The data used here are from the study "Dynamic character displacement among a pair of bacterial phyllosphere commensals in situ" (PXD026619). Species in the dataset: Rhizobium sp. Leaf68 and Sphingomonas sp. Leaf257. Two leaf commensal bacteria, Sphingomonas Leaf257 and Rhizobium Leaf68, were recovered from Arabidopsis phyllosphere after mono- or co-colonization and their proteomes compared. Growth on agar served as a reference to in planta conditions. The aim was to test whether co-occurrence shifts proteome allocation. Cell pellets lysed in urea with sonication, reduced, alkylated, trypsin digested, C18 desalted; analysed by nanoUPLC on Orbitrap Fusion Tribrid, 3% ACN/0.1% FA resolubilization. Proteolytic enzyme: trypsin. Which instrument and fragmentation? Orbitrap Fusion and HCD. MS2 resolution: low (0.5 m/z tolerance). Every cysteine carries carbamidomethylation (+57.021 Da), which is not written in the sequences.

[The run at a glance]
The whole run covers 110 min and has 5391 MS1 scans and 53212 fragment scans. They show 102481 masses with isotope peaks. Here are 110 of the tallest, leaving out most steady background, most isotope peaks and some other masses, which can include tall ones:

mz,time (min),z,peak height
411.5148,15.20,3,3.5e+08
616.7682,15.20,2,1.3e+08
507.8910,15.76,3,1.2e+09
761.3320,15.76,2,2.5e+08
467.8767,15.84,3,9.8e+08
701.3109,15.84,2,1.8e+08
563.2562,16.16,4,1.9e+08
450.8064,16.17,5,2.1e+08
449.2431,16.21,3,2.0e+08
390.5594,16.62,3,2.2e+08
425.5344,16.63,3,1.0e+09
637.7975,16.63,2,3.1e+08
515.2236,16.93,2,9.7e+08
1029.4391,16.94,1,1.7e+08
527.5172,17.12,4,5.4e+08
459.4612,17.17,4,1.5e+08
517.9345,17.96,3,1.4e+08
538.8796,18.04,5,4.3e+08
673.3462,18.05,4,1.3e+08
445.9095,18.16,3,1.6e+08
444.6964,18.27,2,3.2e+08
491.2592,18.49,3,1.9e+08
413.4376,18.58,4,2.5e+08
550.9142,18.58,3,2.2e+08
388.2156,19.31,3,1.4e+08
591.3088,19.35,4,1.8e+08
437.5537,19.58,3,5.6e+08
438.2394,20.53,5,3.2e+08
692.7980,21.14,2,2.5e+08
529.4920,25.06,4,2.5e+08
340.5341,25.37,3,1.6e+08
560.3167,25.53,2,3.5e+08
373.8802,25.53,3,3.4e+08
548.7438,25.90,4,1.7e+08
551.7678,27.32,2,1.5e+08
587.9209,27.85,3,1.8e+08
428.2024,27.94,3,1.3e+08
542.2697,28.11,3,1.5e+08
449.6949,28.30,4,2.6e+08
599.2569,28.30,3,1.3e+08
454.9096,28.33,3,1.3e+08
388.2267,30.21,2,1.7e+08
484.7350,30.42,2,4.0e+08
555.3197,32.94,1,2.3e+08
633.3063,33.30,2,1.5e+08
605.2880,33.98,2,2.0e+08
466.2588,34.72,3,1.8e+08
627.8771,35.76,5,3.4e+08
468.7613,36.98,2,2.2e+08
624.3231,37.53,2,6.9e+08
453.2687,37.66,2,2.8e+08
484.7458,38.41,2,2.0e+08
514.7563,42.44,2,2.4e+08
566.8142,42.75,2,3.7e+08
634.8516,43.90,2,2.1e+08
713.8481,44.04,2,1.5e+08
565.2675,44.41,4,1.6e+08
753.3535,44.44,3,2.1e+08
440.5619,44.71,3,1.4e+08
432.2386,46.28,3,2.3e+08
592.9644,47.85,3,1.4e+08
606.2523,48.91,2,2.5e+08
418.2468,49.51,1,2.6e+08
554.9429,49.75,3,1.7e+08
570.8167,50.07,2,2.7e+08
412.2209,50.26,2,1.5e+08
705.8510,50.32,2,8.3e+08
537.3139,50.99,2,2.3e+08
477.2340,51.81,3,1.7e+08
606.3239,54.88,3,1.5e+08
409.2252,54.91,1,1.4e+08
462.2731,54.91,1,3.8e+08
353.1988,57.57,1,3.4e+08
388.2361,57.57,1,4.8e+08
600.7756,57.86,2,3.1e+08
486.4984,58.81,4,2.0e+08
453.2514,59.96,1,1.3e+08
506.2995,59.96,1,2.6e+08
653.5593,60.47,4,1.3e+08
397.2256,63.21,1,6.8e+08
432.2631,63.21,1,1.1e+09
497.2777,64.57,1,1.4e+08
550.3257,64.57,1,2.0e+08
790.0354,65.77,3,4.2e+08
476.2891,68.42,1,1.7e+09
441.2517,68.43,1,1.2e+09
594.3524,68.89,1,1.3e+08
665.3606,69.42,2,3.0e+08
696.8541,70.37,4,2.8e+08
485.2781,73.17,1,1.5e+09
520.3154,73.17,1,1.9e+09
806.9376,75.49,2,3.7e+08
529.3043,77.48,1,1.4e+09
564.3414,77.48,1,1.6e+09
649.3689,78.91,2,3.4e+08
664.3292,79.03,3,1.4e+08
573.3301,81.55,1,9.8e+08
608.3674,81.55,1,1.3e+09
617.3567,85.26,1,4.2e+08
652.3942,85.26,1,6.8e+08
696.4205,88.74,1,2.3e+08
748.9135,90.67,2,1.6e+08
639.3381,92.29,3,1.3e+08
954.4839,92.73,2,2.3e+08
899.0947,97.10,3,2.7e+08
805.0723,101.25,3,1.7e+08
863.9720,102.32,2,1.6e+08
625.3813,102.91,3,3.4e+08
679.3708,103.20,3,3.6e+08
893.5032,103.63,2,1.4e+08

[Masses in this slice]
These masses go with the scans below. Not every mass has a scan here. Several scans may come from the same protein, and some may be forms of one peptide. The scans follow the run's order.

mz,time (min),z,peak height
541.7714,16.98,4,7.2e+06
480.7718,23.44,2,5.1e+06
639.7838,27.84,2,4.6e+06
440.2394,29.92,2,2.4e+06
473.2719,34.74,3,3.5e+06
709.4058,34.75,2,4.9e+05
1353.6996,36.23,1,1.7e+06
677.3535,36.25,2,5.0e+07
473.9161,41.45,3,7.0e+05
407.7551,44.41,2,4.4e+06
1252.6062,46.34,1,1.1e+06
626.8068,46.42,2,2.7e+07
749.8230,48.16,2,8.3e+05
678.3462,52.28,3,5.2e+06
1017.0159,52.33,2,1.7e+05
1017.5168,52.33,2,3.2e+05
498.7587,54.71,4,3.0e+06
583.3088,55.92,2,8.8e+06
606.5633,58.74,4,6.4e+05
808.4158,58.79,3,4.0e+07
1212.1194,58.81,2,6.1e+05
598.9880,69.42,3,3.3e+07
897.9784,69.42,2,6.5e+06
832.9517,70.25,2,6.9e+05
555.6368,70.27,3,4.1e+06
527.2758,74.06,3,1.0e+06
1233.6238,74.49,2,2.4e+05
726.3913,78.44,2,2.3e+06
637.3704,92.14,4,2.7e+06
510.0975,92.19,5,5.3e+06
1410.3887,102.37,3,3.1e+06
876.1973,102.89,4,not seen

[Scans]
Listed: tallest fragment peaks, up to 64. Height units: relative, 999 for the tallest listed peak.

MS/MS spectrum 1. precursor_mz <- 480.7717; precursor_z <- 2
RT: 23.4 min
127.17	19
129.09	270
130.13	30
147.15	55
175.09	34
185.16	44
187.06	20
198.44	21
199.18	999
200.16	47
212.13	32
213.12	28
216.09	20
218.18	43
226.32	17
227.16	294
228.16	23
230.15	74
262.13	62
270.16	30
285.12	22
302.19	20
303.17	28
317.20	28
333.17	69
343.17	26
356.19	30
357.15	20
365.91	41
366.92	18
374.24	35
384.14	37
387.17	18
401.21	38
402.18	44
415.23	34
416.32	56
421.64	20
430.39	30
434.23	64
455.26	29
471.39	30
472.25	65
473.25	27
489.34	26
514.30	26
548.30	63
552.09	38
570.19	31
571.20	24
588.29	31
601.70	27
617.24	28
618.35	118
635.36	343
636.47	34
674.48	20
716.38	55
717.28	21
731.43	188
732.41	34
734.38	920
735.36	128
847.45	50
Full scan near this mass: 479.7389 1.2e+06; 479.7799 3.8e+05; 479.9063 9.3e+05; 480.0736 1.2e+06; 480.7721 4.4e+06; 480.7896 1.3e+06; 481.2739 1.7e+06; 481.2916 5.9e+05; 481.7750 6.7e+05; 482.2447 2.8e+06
Possible sequences: {"LIVSNTADK": "99%"}
Labelled peaks: 147.15 is y(1) +K; 262.13 is y(2) +D; 333.17 is y(3) +A; 434.23 is y(4) +T; 548.30 is y(5) +N; 635.36 is y(6) +S; 734.38 is y(7) +V; 847.45 is y(8) +I; 227.16 is b(2) +LI; 129.09 is y(1)-H2O; 617.24 is y(6)-H2O; 618.35 is y(6)-NH3; 716.38 is y(7)-H2O; 199.18 is a(2); 636.47 is y(6) isotope; 735.36 is y(7) isotope

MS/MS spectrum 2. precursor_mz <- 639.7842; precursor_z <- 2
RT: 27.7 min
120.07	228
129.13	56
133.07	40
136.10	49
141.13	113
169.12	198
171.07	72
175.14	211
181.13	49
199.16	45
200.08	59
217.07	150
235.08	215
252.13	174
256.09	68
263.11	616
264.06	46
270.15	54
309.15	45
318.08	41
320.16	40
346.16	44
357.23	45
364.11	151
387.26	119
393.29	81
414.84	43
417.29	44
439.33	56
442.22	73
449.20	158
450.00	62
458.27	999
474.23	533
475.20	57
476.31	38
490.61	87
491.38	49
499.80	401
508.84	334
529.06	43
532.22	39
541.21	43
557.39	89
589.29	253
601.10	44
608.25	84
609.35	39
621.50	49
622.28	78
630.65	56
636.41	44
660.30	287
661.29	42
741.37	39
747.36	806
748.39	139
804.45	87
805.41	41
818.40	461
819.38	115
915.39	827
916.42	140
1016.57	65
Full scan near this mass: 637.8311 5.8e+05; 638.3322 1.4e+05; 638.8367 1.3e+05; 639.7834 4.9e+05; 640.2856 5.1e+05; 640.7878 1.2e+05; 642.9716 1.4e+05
Possible sequences: {"FDTPASADSPDR": "99%"}
Labelled peaks: 175.14 is y(1) +R; 387.26 is y(3) +PD; 474.23 is y(4) +S; 589.29 is y(5) +D; 660.30 is y(6) +A; 747.36 is y(7) +S; 818.40 is y(8) +A; 915.39 is y(9) +P; 458.27 is y(9)(2+); 1016.57 is y(10) +T; 508.84 is y(10)(2+); 263.11 is b(2) +FD; 364.11 is b(3) +T; 532.22 is b(5) +PA; 449.20 is y(9)-H2O(2+); 499.80 is y(10)-H2O(2+); 557.39 is y(11)-H2O(2+); 346.16 is b(3)-H2O; 235.08 is a(2); 475.20 is y(4) isotope; 661.29 is y(6) isotope; 748.39 is y(7) isotope; 819.38 is y(8) isotope; 916.42 is y(9) isotope

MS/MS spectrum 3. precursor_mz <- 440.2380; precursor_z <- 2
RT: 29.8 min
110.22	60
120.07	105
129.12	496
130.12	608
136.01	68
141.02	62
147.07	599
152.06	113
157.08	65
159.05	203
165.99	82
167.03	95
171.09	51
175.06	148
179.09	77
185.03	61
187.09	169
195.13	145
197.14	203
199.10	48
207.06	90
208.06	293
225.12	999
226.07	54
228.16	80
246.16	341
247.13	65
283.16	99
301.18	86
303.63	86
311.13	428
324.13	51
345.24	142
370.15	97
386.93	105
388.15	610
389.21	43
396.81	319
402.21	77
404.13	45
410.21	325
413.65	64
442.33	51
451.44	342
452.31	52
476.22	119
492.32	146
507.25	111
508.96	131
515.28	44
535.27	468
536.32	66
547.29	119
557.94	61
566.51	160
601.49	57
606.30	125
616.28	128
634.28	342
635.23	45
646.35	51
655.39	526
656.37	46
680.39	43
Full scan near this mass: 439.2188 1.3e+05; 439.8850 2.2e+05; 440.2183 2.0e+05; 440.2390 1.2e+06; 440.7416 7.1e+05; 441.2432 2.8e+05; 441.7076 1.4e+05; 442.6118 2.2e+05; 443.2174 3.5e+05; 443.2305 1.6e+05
Possible sequences: {"SHYFVVK": "99%"}
Labelled peaks: 147.07 is y(1) +K; 246.16 is y(2) +V; 345.24 is y(3) +V; 492.32 is y(4) +F; 655.39 is y(5) +Y; 396.81 is y(6)(2+) +H; 225.12 is b(2) +SH; 388.15 is b(3) +Y; 535.27 is b(4) +F; 634.28 is b(5) +V; 129.12 is y(1)-H2O; 130.12 is y(1)-NH3; 228.16 is y(2)-H2O; 207.06 is b(2)-H2O; 370.15 is b(3)-H2O; 616.28 is b(5)-H2O; 197.14 is a(2); 507.25 is a(4); 606.30 is a(5); 120.07 is Imm-F; 136.01 is Imm-Y; 389.21 is b(3) isotope; 536.32 is b(4) isotope; 635.23 is b(5) isotope; 656.37 is y(5) isotope

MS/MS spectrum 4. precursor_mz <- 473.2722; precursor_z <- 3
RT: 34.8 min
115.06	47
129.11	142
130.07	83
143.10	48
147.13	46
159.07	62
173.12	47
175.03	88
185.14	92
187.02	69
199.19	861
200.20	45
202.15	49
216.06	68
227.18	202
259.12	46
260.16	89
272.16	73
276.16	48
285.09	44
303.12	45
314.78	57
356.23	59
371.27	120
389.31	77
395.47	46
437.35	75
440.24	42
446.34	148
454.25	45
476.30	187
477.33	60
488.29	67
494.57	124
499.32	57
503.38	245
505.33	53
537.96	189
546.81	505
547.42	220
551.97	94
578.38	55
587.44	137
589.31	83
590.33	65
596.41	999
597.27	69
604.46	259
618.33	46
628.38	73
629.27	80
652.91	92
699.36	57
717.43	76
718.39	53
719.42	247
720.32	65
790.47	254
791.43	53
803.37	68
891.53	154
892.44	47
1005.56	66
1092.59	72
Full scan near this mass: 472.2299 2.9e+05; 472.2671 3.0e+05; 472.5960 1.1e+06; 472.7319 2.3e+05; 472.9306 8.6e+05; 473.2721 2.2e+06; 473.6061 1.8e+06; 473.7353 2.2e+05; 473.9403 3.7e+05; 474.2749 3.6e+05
Compared with scan 1, the neutral mass is about 457.27 Da heavier. The peaks in common include scan 1's b(2). Shifted by that mass: that scan's y(1) to 604.46 (y(5) here), y(2) to 719.42 (y(6) here), y(3) to 790.47 (y(7) here), y(4) to 891.53 (y(8) here), y(5) to 1005.56 (y(9) here).
Possible sequences: {"LIVSNTADKSLTR": "99%"}
Labelled peaks: 175.03 is y(1) +R; 276.16 is y(2) +T; 389.31 is y(3) +L; 476.30 is y(4) +S; 604.46 is y(5) +K; 719.42 is y(6) +D; 790.47 is y(7) +A; 891.53 is y(8) +T; 446.34 is y(8)(2+); 1005.56 is y(9) +N; 503.38 is y(9)(2+); 1092.59 is y(10) +S; 546.81 is y(10)(2+); 596.41 is y(11)(2+) +V; 652.91 is y(12)(2+) +I; 227.18 is b(2) +LI; 628.38 is b(6); 314.78 is b(6)(2+); 699.36 is b(7) +A; 259.12 is y(2)-NH3; 371.27 is y(3)-H2O; 537.96 is y(10)-H2O(2+); 199.19 is a(2); 499.32 is a(5); 587.44 is y(11)-H2O(2+) or y(5)-NH3; 477.33 is y(4) isotope; 720.32 is y(6) isotope; 791.43 is y(7) isotope; 892.44 is y(8) isotope

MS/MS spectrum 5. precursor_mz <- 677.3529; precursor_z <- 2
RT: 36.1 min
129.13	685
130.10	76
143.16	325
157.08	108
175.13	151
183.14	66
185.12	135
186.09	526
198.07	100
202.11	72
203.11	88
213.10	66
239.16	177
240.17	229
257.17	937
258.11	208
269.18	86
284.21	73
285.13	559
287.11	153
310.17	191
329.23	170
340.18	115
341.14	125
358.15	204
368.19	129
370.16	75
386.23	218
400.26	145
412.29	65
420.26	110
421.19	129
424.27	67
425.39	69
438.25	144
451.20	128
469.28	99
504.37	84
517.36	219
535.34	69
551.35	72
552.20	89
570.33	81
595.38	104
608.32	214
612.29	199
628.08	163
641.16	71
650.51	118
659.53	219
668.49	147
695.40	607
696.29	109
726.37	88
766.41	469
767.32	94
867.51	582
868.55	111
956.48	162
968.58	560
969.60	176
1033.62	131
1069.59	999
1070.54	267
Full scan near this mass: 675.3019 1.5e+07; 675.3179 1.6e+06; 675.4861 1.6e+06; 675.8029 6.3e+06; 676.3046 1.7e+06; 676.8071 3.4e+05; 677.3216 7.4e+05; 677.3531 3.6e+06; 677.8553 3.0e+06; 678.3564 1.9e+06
Possible sequences: {"GAGVTTTASGLQYK": "99%"}
Labelled peaks: 310.17 is y(2) +YK; 438.25 is y(3) +Q; 551.35 is y(4) +L; 608.32 is y(5) +G; 695.40 is y(6) +S; 766.41 is y(7) +A; 867.51 is y(8) +T; 968.58 is y(9) +T; 1069.59 is y(10) +T; 535.34 is y(10)(2+); 129.13 is b(2) +GA; 186.09 is b(3) +G; 285.13 is b(4) +V; 386.23 is b(5) +T; 420.26 is y(3)-H2O; 421.19 is y(3)-NH3; 425.39 is y(8)-H2O(2+); 368.19 is b(5)-H2O; 469.28 is b(6)-H2O; 570.33 is b(7)-H2O; 257.17 is a(4); 358.15 is a(5); 668.49 is p-H2O(2+); 696.29 is y(6) isotope; 767.32 is y(7) isotope; 868.55 is y(8) isotope; 969.60 is y(9) isotope; 1070.54 is y(10) isotope

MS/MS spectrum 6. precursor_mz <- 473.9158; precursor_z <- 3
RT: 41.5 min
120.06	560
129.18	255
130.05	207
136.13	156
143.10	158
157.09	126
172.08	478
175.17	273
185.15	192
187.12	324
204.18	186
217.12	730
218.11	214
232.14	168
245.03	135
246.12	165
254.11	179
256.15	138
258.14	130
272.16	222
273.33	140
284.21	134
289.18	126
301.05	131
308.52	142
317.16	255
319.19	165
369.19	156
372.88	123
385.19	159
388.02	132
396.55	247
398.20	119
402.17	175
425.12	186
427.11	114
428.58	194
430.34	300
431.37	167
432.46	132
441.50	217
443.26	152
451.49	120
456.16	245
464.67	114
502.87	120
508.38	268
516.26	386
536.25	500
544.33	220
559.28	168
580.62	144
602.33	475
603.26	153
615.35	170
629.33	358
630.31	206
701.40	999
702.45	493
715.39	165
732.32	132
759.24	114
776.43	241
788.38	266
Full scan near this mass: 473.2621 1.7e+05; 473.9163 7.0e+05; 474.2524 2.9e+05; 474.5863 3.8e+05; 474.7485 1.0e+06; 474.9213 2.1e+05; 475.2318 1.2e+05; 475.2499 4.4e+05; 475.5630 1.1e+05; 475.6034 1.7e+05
Possible sequences: no reliable match

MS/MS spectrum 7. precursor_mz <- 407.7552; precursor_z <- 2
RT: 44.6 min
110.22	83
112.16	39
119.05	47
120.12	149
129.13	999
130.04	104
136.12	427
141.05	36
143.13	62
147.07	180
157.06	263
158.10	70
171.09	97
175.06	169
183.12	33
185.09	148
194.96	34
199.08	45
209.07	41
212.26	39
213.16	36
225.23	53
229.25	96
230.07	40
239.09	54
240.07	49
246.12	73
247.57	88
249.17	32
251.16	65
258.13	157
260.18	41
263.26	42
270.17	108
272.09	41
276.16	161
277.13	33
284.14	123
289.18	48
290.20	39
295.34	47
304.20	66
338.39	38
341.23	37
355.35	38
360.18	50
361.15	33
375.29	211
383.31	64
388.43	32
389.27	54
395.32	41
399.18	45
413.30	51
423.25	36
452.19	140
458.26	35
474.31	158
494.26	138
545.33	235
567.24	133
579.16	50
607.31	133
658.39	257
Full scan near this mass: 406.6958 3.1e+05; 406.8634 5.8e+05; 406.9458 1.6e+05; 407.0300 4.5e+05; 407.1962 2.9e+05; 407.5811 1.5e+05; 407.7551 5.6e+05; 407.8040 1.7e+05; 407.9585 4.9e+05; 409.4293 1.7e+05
Possible sequences: {"GVLAVVEK": "90%"}
Labelled peaks: 147.07 is y(1) +K; 276.16 is y(2) +E; 375.29 is y(3) +V; 474.31 is y(4) +V; 545.33 is y(5) +A; 658.39 is y(6) +L; 157.06 is b(2) +GV; 270.17 is b(3) +L; 341.23 is b(4) +A; 258.13 is y(2)-H2O; 129.13 is a(2)

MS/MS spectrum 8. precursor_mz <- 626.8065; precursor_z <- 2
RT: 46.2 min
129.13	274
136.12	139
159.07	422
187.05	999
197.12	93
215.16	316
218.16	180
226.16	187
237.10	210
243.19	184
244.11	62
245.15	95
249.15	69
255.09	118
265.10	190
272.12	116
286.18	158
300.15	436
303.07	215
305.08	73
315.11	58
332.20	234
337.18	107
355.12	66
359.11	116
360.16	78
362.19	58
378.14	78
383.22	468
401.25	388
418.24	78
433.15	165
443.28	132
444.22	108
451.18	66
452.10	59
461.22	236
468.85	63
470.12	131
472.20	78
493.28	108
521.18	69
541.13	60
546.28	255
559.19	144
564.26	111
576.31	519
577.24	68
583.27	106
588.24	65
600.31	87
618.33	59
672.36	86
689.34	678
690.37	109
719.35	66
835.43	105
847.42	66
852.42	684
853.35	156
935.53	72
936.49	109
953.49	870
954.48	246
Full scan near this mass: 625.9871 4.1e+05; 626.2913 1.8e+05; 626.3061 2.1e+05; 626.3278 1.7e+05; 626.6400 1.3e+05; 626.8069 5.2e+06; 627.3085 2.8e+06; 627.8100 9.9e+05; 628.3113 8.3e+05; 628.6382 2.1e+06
Possible sequences: {"DAITYIDENKA": "99%"}
Labelled peaks: 218.16 is y(2) +KA; 332.20 is y(3) +N; 461.22 is y(4) +E; 576.31 is y(5) +D; 689.34 is y(6) +I; 852.42 is y(7) +Y; 953.49 is y(8) +T; 187.05 is b(2) +DA; 300.15 is b(3) +I; 401.25 is b(4) +T; 564.26 is b(5) +Y; 315.11 is y(3)-NH3; 443.28 is y(4)-H2O; 672.36 is y(6)-NH3; 835.43 is y(7)-NH3; 935.53 is y(8)-H2O; 383.22 is b(4)-H2O; 546.28 is b(5)-H2O; 159.07 is a(2); 272.12 is a(3); 136.12 is Imm-Y; 577.24 is y(5) isotope; 690.37 is y(6) isotope; 853.35 is y(7) isotope; 954.48 is y(8) isotope

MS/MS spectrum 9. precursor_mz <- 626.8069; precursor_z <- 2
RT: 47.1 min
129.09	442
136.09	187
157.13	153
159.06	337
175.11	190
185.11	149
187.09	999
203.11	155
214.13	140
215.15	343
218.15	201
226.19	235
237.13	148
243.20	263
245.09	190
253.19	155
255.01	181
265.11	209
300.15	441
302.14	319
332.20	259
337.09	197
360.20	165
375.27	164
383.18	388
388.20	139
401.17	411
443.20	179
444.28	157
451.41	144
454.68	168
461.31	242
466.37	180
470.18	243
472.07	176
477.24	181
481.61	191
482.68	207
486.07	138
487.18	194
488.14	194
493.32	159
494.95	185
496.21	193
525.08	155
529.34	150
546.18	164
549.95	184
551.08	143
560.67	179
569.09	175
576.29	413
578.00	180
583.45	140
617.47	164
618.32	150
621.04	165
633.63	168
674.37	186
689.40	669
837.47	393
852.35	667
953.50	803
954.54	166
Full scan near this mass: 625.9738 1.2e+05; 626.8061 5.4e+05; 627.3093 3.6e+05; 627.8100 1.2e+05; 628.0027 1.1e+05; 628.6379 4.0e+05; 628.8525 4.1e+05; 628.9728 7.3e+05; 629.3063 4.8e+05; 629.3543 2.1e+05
Same precursor as scan 8. Shared peaks include scan 8's b(4), y(2), y(3), y(4), y(5), y(6), y(7) and y(8).
Possible sequences: {"DAITYIDENKA": "99%"}
Labelled peaks: 218.15 is y(2) +KA; 332.20 is y(3) +N; 461.31 is y(4) +E; 576.29 is y(5) +D; 689.40 is y(6) +I; 852.35 is y(7) +Y; 953.50 is y(8) +T; 477.24 is y(8)(2+); 187.09 is b(2) +DA; 300.15 is b(3) +I; 401.17 is b(4) +T; 443.20 is y(4)-H2O; 383.18 is b(4)-H2O; 546.18 is b(5)-H2O; 159.06 is a(2); 136.09 is Imm-Y; 954.54 is y(8) isotope

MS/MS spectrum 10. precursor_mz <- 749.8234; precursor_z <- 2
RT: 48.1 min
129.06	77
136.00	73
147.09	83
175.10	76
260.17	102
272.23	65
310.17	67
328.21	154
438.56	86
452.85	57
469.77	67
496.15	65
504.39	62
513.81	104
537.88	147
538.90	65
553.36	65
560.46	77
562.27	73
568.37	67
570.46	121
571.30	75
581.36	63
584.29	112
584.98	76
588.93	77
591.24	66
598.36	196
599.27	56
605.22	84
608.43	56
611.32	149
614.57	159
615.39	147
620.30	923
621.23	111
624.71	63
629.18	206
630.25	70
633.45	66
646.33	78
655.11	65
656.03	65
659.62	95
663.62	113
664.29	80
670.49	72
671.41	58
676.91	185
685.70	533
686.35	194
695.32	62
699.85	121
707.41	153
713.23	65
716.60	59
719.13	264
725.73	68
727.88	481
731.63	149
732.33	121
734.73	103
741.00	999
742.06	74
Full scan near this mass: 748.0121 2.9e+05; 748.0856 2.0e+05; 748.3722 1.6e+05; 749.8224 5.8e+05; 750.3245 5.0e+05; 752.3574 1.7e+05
Possible sequences: none found

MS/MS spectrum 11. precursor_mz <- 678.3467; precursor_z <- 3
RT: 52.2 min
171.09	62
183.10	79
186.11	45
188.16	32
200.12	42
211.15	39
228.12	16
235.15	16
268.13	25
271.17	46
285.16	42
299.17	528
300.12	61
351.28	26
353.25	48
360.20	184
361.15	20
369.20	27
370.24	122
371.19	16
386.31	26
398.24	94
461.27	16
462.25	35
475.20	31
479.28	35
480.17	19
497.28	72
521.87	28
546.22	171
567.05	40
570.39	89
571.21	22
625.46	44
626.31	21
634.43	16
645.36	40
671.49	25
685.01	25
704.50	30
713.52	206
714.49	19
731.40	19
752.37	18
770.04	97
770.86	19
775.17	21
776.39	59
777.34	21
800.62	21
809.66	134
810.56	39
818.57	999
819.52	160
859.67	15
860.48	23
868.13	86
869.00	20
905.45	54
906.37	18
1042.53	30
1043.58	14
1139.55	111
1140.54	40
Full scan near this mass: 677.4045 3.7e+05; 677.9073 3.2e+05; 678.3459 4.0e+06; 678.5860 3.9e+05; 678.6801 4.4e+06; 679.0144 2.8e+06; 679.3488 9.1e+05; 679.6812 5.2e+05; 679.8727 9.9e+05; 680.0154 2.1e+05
Possible sequences: {"LGQVPLGTQPHEMVADAGGR": "99%"}
Labelled peaks: 360.20 is y(4); 475.20 is y(5) +D; 546.22 is y(6) +A; 645.36 is y(7) +V; 776.39 is y(8) +M; 905.45 is y(9) +E; 1042.53 is y(10) +H; 521.87 is y(10)(2+); 1139.55 is y(11) +P; 570.39 is y(11)(2+); 685.01 is y(13)(2+) +TQ; 713.52 is y(14)(2+) +G; 770.04 is y(15)(2+) +L; 818.57 is y(16)(2+) +P; 868.13 is y(17)(2+) +V; 171.09 is b(2) +LG; 299.17 is b(3) +Q; 398.24 is b(4) +V; 809.66 is y(16)-H2O(2+); 370.24 is a(4); 361.15 is y(4) isotope; 777.34 is y(8) isotope; 906.37 is y(9) isotope; 1043.58 is y(10) isotope; 1140.54 is y(11) isotope

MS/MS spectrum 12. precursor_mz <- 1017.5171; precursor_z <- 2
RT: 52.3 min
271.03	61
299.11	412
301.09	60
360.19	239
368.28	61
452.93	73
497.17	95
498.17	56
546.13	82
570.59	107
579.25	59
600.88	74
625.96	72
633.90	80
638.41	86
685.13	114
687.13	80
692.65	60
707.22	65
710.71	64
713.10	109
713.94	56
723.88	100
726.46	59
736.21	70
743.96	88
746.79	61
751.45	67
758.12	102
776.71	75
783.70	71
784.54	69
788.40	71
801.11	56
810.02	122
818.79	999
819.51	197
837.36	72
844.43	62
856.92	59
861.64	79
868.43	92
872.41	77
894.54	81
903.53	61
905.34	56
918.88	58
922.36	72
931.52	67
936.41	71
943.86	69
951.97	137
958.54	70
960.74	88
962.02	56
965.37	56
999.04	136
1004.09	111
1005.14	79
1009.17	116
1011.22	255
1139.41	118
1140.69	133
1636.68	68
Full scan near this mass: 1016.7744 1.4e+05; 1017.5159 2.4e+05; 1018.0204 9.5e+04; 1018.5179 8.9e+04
Possible sequences: {"LGQVPLGTQPHEMVADAGGR as its M+1 isotope": "99%"}
Labelled peaks: 360.19 is y(4); 546.13 is y(6) +AD; 905.34 is y(9) +EMV; 1139.41 is y(11) +PH; 570.59 is y(11)(2+); 685.13 is y(13)(2+) +TQ; 713.10 is y(14)(2+) +G; 818.79 is y(16)(2+) +PL; 868.43 is y(17)(2+) +V; 960.74 is y(19)(2+) +GQ; 299.11 is b(3) +LGQ; 894.54 is b(9)

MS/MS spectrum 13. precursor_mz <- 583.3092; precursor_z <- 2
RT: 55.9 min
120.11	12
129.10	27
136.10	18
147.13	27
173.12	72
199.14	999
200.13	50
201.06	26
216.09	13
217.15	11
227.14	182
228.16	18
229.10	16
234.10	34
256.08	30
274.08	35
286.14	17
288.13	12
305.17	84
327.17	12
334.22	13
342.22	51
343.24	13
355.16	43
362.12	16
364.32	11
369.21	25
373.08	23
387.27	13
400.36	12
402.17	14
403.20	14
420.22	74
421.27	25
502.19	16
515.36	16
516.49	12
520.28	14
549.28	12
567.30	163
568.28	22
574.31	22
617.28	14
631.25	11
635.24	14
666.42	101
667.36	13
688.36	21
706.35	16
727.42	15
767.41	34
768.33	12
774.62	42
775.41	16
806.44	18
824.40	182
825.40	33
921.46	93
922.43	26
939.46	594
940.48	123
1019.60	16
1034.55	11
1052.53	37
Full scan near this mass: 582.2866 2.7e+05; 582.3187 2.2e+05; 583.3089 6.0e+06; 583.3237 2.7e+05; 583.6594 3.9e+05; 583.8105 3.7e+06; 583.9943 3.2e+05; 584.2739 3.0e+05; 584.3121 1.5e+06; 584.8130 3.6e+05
Possible sequences: {"LIDGTVFDASK": "99%"}
Labelled peaks: 147.13 is y(1) +K; 234.10 is y(2) +S; 305.17 is y(3) +A; 420.22 is y(4) +D; 567.30 is y(5) +F; 666.42 is y(6) +V; 767.41 is y(7) +T; 824.40 is y(8) +G; 939.46 is y(9) +D; 1052.53 is y(10) +I; 227.14 is b(2) +LI; 342.22 is b(3) +D; 129.10 is y(1)-H2O; 921.46 is y(9)-H2O; 199.14 is a(2); 574.31 is p-H2O(2+); 421.27 is y(4) isotope; 568.28 is y(5) isotope; 667.36 is y(6) isotope; 768.33 is y(7) isotope; 825.40 is y(8) isotope; 940.48 is y(9) isotope

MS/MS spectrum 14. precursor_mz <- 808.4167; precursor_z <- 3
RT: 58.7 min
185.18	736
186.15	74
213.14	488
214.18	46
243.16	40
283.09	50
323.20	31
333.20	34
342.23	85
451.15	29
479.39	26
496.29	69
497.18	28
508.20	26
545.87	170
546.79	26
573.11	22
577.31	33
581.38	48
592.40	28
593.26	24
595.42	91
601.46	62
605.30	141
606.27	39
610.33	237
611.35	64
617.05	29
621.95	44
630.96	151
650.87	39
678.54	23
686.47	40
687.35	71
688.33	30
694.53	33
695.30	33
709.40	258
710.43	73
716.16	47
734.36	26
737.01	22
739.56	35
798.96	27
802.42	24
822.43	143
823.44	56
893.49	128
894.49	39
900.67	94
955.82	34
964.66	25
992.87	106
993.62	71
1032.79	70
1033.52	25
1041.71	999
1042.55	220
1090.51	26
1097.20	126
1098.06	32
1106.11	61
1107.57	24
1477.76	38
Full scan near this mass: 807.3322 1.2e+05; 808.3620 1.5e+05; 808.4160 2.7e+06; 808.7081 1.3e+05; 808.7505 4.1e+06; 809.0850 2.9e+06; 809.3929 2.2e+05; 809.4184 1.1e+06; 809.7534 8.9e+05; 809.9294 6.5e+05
Possible sequences: {"VIEPGQGGAHPTATDVALVNYTGR": "99%"}
Labelled peaks: 333.20 is y(3) +TGR; 610.33 is y(5) +NY; 709.40 is y(6) +V; 822.43 is y(7) +L; 893.49 is y(8) +A; 1107.57 is y(10) +DV; 605.30 is y(11)(2+) +T; 1477.76 is y(14) +PTA; 739.56 is y(14)(2+); 900.67 is y(18)(2+); 992.87 is y(20)(2+) +GQ; 1041.71 is y(21)(2+) +P; 1106.11 is y(22)(2+) +E; 213.14 is b(2) +VI; 342.23 is b(3) +E; 592.40 is y(5)-H2O; 798.96 is y(15)-H2O(2+); 185.18 is a(2); 611.35 is y(5) isotope; 823.44 is y(7) isotope; 894.49 is y(8) isotope

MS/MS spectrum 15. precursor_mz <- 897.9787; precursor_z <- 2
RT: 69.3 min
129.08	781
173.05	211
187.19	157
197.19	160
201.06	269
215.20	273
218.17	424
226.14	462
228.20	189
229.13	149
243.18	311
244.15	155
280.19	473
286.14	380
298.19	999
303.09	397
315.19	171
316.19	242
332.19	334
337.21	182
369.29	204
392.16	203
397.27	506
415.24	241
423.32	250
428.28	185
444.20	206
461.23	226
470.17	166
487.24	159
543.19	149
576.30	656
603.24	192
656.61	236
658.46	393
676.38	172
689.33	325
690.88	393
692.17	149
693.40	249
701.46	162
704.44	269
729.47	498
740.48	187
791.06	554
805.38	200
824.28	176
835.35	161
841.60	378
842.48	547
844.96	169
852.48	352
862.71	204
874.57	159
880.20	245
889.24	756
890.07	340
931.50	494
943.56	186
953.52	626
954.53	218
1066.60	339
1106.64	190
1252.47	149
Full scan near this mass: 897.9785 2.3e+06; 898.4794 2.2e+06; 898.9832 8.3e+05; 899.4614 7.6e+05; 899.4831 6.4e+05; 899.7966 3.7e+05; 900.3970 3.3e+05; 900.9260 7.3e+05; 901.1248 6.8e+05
Against scan 9, the neutral mass is about 542.34 Da heavier. Shared peaks include that scan's y(2), y(3), y(4), y(5), y(6), y(7) and y(8). Moved by the same mass: that scan's b(2) to 729.47 (b(7) here), b(3) to 842.48 (b(8) here), b(4) to 943.56 (b(9) here).
Possible sequences: {"ITTVKDAITYIDENKA": "99%"}
Labelled peaks: 218.17 is y(2) +KA; 332.19 is y(3) +N; 461.23 is y(4) +E; 576.30 is y(5) +D; 689.33 is y(6) +I; 852.48 is y(7) +Y; 953.52 is y(8) +T; 1066.60 is y(9) +I; 690.88 is y(12)(2+) +KDA; 740.48 is y(13)(2+) +V; 791.06 is y(14)(2+) +T; 841.60 is y(15)(2+) +T; 215.20 is b(2) +IT; 316.19 is b(3) +T; 415.24 is b(4) +V; 658.46 is b(6) +KD; 729.47 is b(7) +A; 842.48 is b(8) +I; 943.56 is b(9) +T; 1106.64 is b(10) +Y; 315.19 is y(3)-NH3; 444.20 is y(4)-NH3; 835.35 is y(7)-NH3; 197.19 is b(2)-H2O; 298.19 is b(3)-H2O; 397.27 is b(4)-H2O; 187.19 is a(2); 701.46 is a(7); 889.24 is p-H2O(2+); 954.53 is y(8) isotope

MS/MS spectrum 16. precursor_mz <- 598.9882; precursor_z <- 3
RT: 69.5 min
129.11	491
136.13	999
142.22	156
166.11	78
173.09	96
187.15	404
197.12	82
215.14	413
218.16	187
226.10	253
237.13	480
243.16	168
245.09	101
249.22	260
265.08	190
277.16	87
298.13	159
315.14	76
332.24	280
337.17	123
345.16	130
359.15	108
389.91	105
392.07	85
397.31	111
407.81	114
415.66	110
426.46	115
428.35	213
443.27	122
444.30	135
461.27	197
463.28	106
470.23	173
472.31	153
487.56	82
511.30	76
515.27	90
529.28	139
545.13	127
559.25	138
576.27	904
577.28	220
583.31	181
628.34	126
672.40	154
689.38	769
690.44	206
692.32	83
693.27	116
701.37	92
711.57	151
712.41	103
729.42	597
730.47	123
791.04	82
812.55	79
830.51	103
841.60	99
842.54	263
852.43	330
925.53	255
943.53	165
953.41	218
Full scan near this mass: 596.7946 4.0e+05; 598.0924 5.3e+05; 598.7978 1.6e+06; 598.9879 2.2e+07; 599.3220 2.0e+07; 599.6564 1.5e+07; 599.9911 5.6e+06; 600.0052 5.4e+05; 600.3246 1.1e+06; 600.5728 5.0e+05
The same neutral mass as scan 15, in a different charge state and at about the same time. The peaks in common include scan 15's y(3), y(4), y(5), y(6), y(7), y(8), y(14)(2+) and y(15)(2+).
Possible sequences: {"ITTVKDAITYIDENKA": "99%"}
Labelled peaks: 218.16 is y(2) +KA; 332.24 is y(3) +N; 461.27 is y(4) +E; 576.27 is y(5) +D; 689.38 is y(6) +I; 345.16 is y(6)(2+); 852.43 is y(7) +Y; 953.41 is y(8) +T; 791.04 is y(14)(2+); 841.60 is y(15)(2+) +T; 215.14 is b(2) +IT; 729.42 is b(7); 842.54 is b(8) +I; 943.53 is b(9) +T; 472.31 is b(9)(2+); 315.14 is y(3)-NH3; 443.27 is y(4)-H2O; 559.25 is y(5)-NH3; 197.12 is b(2)-H2O; 925.53 is b(9)-H2O; 463.28 is b(9)-H2O(2+); 187.15 is a(2); 136.13 is Imm-Y; 577.28 is y(5) isotope; 690.44 is y(6) isotope; 730.47 is b(7) isotope

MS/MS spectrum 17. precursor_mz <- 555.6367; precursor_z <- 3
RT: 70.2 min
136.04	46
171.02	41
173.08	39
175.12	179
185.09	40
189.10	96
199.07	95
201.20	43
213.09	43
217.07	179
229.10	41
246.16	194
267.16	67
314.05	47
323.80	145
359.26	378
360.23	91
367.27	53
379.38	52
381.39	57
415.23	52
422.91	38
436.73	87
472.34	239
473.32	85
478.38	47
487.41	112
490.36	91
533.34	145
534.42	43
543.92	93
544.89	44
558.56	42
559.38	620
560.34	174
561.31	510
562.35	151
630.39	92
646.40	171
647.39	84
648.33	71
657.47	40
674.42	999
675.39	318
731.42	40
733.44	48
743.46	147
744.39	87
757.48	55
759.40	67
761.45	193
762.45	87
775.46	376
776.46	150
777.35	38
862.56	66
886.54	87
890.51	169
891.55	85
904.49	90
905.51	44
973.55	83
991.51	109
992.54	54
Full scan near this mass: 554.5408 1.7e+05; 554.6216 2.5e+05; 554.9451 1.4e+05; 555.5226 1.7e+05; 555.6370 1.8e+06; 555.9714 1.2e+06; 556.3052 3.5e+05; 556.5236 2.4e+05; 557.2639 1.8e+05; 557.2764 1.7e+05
Possible sequences: {"GRLYALSETDSLLAR": "99%"}
Labelled peaks: 175.12 is y(1) +R; 246.16 is y(2) +A; 359.26 is y(3) +L; 472.34 is y(4) +L; 559.38 is y(5) +S; 775.46 is y(7) +TD; 904.49 is y(8) +E; 490.36 is b(4); 561.31 is b(5) +A; 761.45 is b(7) +LS; 381.39 is b(7)(2+); 890.51 is b(8) +E; 229.10 is y(2)-NH3; 757.48 is y(7)-H2O; 379.38 is y(7)-H2O(2+); 543.92 is y(10)-H2O(2+); 743.46 is b(7)-H2O; 436.73 is b(8)-H2O(2+); 533.34 is a(5); 646.40 is a(6); 487.41 is b(9)-H2O(2+) or y(9)-H2O(2+); 674.42 is y(6) or b(6); 973.55 is b(9)-H2O or y(9)-H2O; 991.51 is y(9) or b(9); 136.04 is Imm-Y; 360.23 is y(3) isotope; 473.32 is y(4) isotope; 560.34 is y(5) isotope; 562.35 is b(5) isotope; 744.39 is b(7)-H2O isotope; 762.45 is b(7) isotope; 776.46 is y(7) isotope; 891.55 is b(8) isotope; 905.51 is y(8) isotope

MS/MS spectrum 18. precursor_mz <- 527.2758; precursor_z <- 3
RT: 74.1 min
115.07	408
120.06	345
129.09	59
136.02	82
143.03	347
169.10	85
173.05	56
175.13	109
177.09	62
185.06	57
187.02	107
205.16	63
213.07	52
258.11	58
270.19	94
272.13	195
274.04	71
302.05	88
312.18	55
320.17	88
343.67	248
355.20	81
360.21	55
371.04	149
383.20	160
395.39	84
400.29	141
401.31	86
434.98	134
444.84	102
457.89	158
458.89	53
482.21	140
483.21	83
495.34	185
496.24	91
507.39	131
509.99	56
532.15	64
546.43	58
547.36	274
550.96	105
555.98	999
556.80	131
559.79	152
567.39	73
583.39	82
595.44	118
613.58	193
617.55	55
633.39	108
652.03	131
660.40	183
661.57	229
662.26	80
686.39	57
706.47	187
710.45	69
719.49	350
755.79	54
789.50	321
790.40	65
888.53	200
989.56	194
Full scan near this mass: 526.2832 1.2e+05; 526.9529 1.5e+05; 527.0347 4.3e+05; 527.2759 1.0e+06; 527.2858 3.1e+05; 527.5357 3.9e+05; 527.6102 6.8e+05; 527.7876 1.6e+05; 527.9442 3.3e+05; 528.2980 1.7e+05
Possible sequences: unidentified

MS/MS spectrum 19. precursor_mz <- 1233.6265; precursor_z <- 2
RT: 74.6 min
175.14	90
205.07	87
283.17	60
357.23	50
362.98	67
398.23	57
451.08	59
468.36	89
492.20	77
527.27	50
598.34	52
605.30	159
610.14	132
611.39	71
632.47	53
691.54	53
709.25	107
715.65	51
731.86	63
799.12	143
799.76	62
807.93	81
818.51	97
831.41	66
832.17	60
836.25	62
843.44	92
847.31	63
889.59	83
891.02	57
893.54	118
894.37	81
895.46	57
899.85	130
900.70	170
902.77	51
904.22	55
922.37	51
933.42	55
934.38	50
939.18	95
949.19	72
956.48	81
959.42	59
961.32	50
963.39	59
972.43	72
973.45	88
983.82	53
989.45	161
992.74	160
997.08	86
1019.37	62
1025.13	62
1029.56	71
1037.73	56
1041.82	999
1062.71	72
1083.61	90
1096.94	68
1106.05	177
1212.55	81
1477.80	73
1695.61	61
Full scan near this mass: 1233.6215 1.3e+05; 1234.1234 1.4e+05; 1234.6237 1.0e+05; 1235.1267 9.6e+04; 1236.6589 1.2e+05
Possible sequences: {"(+43.01)-VIEPGQGGAHPTATDVALVNYTGR": "35%"}
Labelled peaks: 175.14 is y(1) +R; 610.14 is y(5); 709.25 is y(6) +V; 893.54 is y(8) +AL; 992.74 is y(9) +V; 1477.80 is y(14); 807.93 is y(15)(2+) +H; 843.44 is y(16)(2+) +A; 900.70 is y(18)(2+) +GG; 1041.82 is y(21)(2+) +PGQ; 1106.05 is y(22)(2+) +E; 989.45 is b(10); 799.12 is y(15)-H2O(2+); 972.43 is b(10)-NH3; 357.23 is a(3); 894.37 is y(8) isotope

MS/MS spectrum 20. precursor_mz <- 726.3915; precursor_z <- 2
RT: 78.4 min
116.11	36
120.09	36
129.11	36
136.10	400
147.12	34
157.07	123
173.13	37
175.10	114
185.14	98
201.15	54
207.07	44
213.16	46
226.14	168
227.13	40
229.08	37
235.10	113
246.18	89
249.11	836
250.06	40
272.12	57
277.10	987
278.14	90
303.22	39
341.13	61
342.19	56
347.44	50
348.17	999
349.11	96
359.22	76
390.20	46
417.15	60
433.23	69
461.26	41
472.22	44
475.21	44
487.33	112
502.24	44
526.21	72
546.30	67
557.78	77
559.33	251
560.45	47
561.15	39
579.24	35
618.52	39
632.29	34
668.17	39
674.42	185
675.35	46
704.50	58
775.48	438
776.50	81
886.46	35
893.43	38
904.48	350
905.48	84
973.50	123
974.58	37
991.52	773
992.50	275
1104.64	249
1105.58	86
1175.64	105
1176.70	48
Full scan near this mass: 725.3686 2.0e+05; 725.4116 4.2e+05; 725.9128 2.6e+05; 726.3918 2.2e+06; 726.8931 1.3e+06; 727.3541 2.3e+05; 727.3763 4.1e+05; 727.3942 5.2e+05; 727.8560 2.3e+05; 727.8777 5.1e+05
Against scan 17, the neutral mass is about 213.12 Da lighter. Shared peaks include scan 17's y(1), y(2), y(3), y(4), y(5), y(7) and y(8). Moved by the same mass: that scan's b(4) to 277.10 (b(2) here), b(5) to 348.17 (b(3) here).
Possible sequences: {"LYALSETDSLLAR": "99%"}
Labelled peaks: 175.10 is y(1) +R; 246.18 is y(2) +A; 359.22 is y(3) +L; 472.22 is y(4) +L; 559.33 is y(5) +S; 674.42 is y(6) +D; 775.48 is y(7) +T; 904.48 is y(8) +E; 991.52 is y(9) +S; 1104.64 is y(10) +L; 1175.64 is y(11) +A; 277.10 is b(2) +LY; 348.17 is b(3) +A; 461.26 is b(4) +L; 893.43 is b(8); 157.07 is y(1)-H2O; 229.08 is y(2)-NH3; 886.46 is y(8)-H2O; 973.50 is y(9)-H2O; 487.33 is y(9)-H2O(2+); 249.11 is a(2); 433.23 is a(4); 136.10 is Imm-Y; 560.45 is y(5) isotope; 675.35 is y(6) isotope; 776.50 is y(7) isotope; 905.48 is y(8) isotope; 992.50 is y(9) isotope; 1105.58 is y(10) isotope; 1176.70 is y(11) isotope

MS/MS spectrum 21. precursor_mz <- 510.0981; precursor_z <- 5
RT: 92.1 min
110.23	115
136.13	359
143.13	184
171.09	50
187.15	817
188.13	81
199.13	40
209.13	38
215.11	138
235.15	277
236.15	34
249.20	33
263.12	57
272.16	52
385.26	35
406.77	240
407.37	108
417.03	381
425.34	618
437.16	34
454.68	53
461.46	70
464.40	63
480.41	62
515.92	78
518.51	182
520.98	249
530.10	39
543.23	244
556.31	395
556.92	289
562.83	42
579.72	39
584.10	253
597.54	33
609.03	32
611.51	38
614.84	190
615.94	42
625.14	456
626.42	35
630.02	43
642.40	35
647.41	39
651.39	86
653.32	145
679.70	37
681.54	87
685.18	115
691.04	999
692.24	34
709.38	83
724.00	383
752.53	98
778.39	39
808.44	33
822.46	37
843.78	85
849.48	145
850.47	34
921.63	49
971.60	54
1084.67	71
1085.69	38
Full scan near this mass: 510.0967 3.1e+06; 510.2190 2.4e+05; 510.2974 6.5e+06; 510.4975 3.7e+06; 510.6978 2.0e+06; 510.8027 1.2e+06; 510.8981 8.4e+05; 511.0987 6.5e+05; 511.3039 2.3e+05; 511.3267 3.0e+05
Possible sequences: {"TLYVIDRPAGVLHALDAVTLRPR": "99%"}
Labelled peaks: 272.16 is y(2) +PR; 642.40 is y(5) +TLR; 406.77 is y(7)(2+) +AV; 464.40 is y(8)(2+) +D; 520.98 is y(9)(2+) +L; 556.31 is y(10)(2+) +A; 625.14 is y(11)(2+) +H; 417.03 is y(11)(3+); 681.54 is y(12)(2+) +L; 843.78 is y(16)(2+); 921.63 is y(17)(2+) +R; 614.84 is y(17)(3+); 653.32 is y(18)(3+) +D; 691.04 is y(19)(3+) +I; 724.00 is y(20)(3+) +V; 215.11 is b(2) +TL; 709.38 is b(13)-H2O(2+); 187.15 is a(2); 110.23 is Imm-H; 136.13 is Imm-Y

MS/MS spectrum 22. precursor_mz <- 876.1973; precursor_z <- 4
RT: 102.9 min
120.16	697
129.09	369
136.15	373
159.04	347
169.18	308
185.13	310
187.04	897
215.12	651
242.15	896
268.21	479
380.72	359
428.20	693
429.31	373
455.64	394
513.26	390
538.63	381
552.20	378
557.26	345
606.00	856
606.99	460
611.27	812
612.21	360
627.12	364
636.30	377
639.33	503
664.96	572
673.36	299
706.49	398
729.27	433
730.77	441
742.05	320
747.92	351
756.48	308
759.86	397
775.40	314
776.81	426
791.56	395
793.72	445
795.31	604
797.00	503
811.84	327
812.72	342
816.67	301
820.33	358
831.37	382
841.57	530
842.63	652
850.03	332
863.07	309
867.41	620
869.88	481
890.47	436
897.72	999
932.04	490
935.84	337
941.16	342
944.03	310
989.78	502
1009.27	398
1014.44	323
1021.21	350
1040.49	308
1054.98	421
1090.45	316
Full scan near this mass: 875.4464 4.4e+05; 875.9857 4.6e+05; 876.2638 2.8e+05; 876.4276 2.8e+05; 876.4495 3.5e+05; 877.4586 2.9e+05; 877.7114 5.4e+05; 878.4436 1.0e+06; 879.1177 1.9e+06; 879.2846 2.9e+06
Possible sequences: no confident match

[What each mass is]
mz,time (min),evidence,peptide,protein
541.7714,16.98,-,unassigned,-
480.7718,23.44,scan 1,LIVSNTADK,YncE family protein (A0ABU5LMQ9)
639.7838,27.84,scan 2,FDTPASADSPDR,YncE family protein (A0ABU5LMQ9)
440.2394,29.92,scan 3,SHYFVVK,YncE family protein (A0ABU5LMQ9)
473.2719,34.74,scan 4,LIVSNTADKSLTR,YncE family protein (A0ABU5LMQ9)
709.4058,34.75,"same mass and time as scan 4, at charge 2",LIVSNTADKSLTR,YncE family protein (A0ABU5LMQ9)
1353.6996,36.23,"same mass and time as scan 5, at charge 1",GAGVTTTASGLQYK,Peptidyl-prolyl cis-trans isomerase (A0ABU5LPW7)
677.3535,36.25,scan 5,GAGVTTTASGLQYK,Peptidyl-prolyl cis-trans isomerase (A0ABU5LPW7)
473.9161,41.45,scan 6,unassigned,-
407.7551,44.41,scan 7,GVLAVVEK,YncE family protein (A0ABU5LMQ9)
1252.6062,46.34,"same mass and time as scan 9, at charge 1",DAITYIDENKA,acpP
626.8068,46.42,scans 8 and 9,DAITYIDENKA,acpP
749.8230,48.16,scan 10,unassigned,-
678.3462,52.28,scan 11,LGQVPLGTQPHEMVADAGGR,YncE family protein (A0ABU5LMQ9)
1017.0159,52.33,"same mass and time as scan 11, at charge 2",LGQVPLGTQPHEMVADAGGR,YncE family protein (A0ABU5LMQ9)
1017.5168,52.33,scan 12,LGQVPLGTQPHEMVADAGGR as its M+1 isotope,YncE family protein (A0ABU5LMQ9)
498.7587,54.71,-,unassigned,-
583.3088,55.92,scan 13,LIDGTVFDASK,Peptidyl-prolyl cis-trans isomerase (A0ABU5LPW7)
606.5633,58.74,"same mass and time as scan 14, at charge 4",VIEPGQGGAHPTATDVALVNYTGR,Peptidyl-prolyl cis-trans isomerase (A0ABU5LPW7)
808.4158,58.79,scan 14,VIEPGQGGAHPTATDVALVNYTGR,Peptidyl-prolyl cis-trans isomerase (A0ABU5LPW7)
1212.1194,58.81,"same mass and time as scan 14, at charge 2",VIEPGQGGAHPTATDVALVNYTGR,Peptidyl-prolyl cis-trans isomerase (A0ABU5LPW7)
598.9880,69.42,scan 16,ITTVKDAITYIDENKA,acpP
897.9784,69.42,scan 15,ITTVKDAITYIDENKA,acpP
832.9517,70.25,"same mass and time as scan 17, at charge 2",GRLYALSETDSLLAR,YncE family protein (A0ABU5LMQ9)
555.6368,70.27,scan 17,GRLYALSETDSLLAR,YncE family protein (A0ABU5LMQ9)
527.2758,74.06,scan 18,unassigned,-
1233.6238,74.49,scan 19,(+43.01)-VIEPGQGGAHPTATDVALVNYTGR (only a guess),"Peptidyl-prolyl cis-trans isomerase (A0ABU5LPW7), if the peptide is right"
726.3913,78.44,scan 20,LYALSETDSLLAR,YncE family protein (A0ABU5LMQ9)
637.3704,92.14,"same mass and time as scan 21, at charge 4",TLYVIDRPAGVLHALDAVTLRPR,YncE family protein (A0ABU5LMQ9)
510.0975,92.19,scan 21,TLYVIDRPAGVLHALDAVTLRPR,YncE family protein (A0ABU5LMQ9)
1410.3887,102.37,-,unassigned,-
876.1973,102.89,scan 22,unassigned,-

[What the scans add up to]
- Scans 1, 2, 3, 4, 7, 11, 12, 17, 20 and 21: 9 peptides of YncE family protein (N4G62_04175, A0ABU5LMQ9, Sphingomonas sanguinis). These scans cover residues 38-45, 61-80, 133-159, 168-174, 222-244 and 264-276 of its 341 residues.
- Scans 5, 13 and 14: 3 peptides of Peptidyl-prolyl cis-trans isomerase (N4G62_07040, A0ABU5LPW7, Sphingomonas sanguinis). These scans cover residues 47-95 of its 190 residues. Scan 19 may belong here too.
- Scans 8, 9, 15 and 16: 2 peptides of Acyl carrier protein (acpP, A0A147IR01, Sphingomonas sanguinis). These scans cover residues 63-78 of its 78 residues.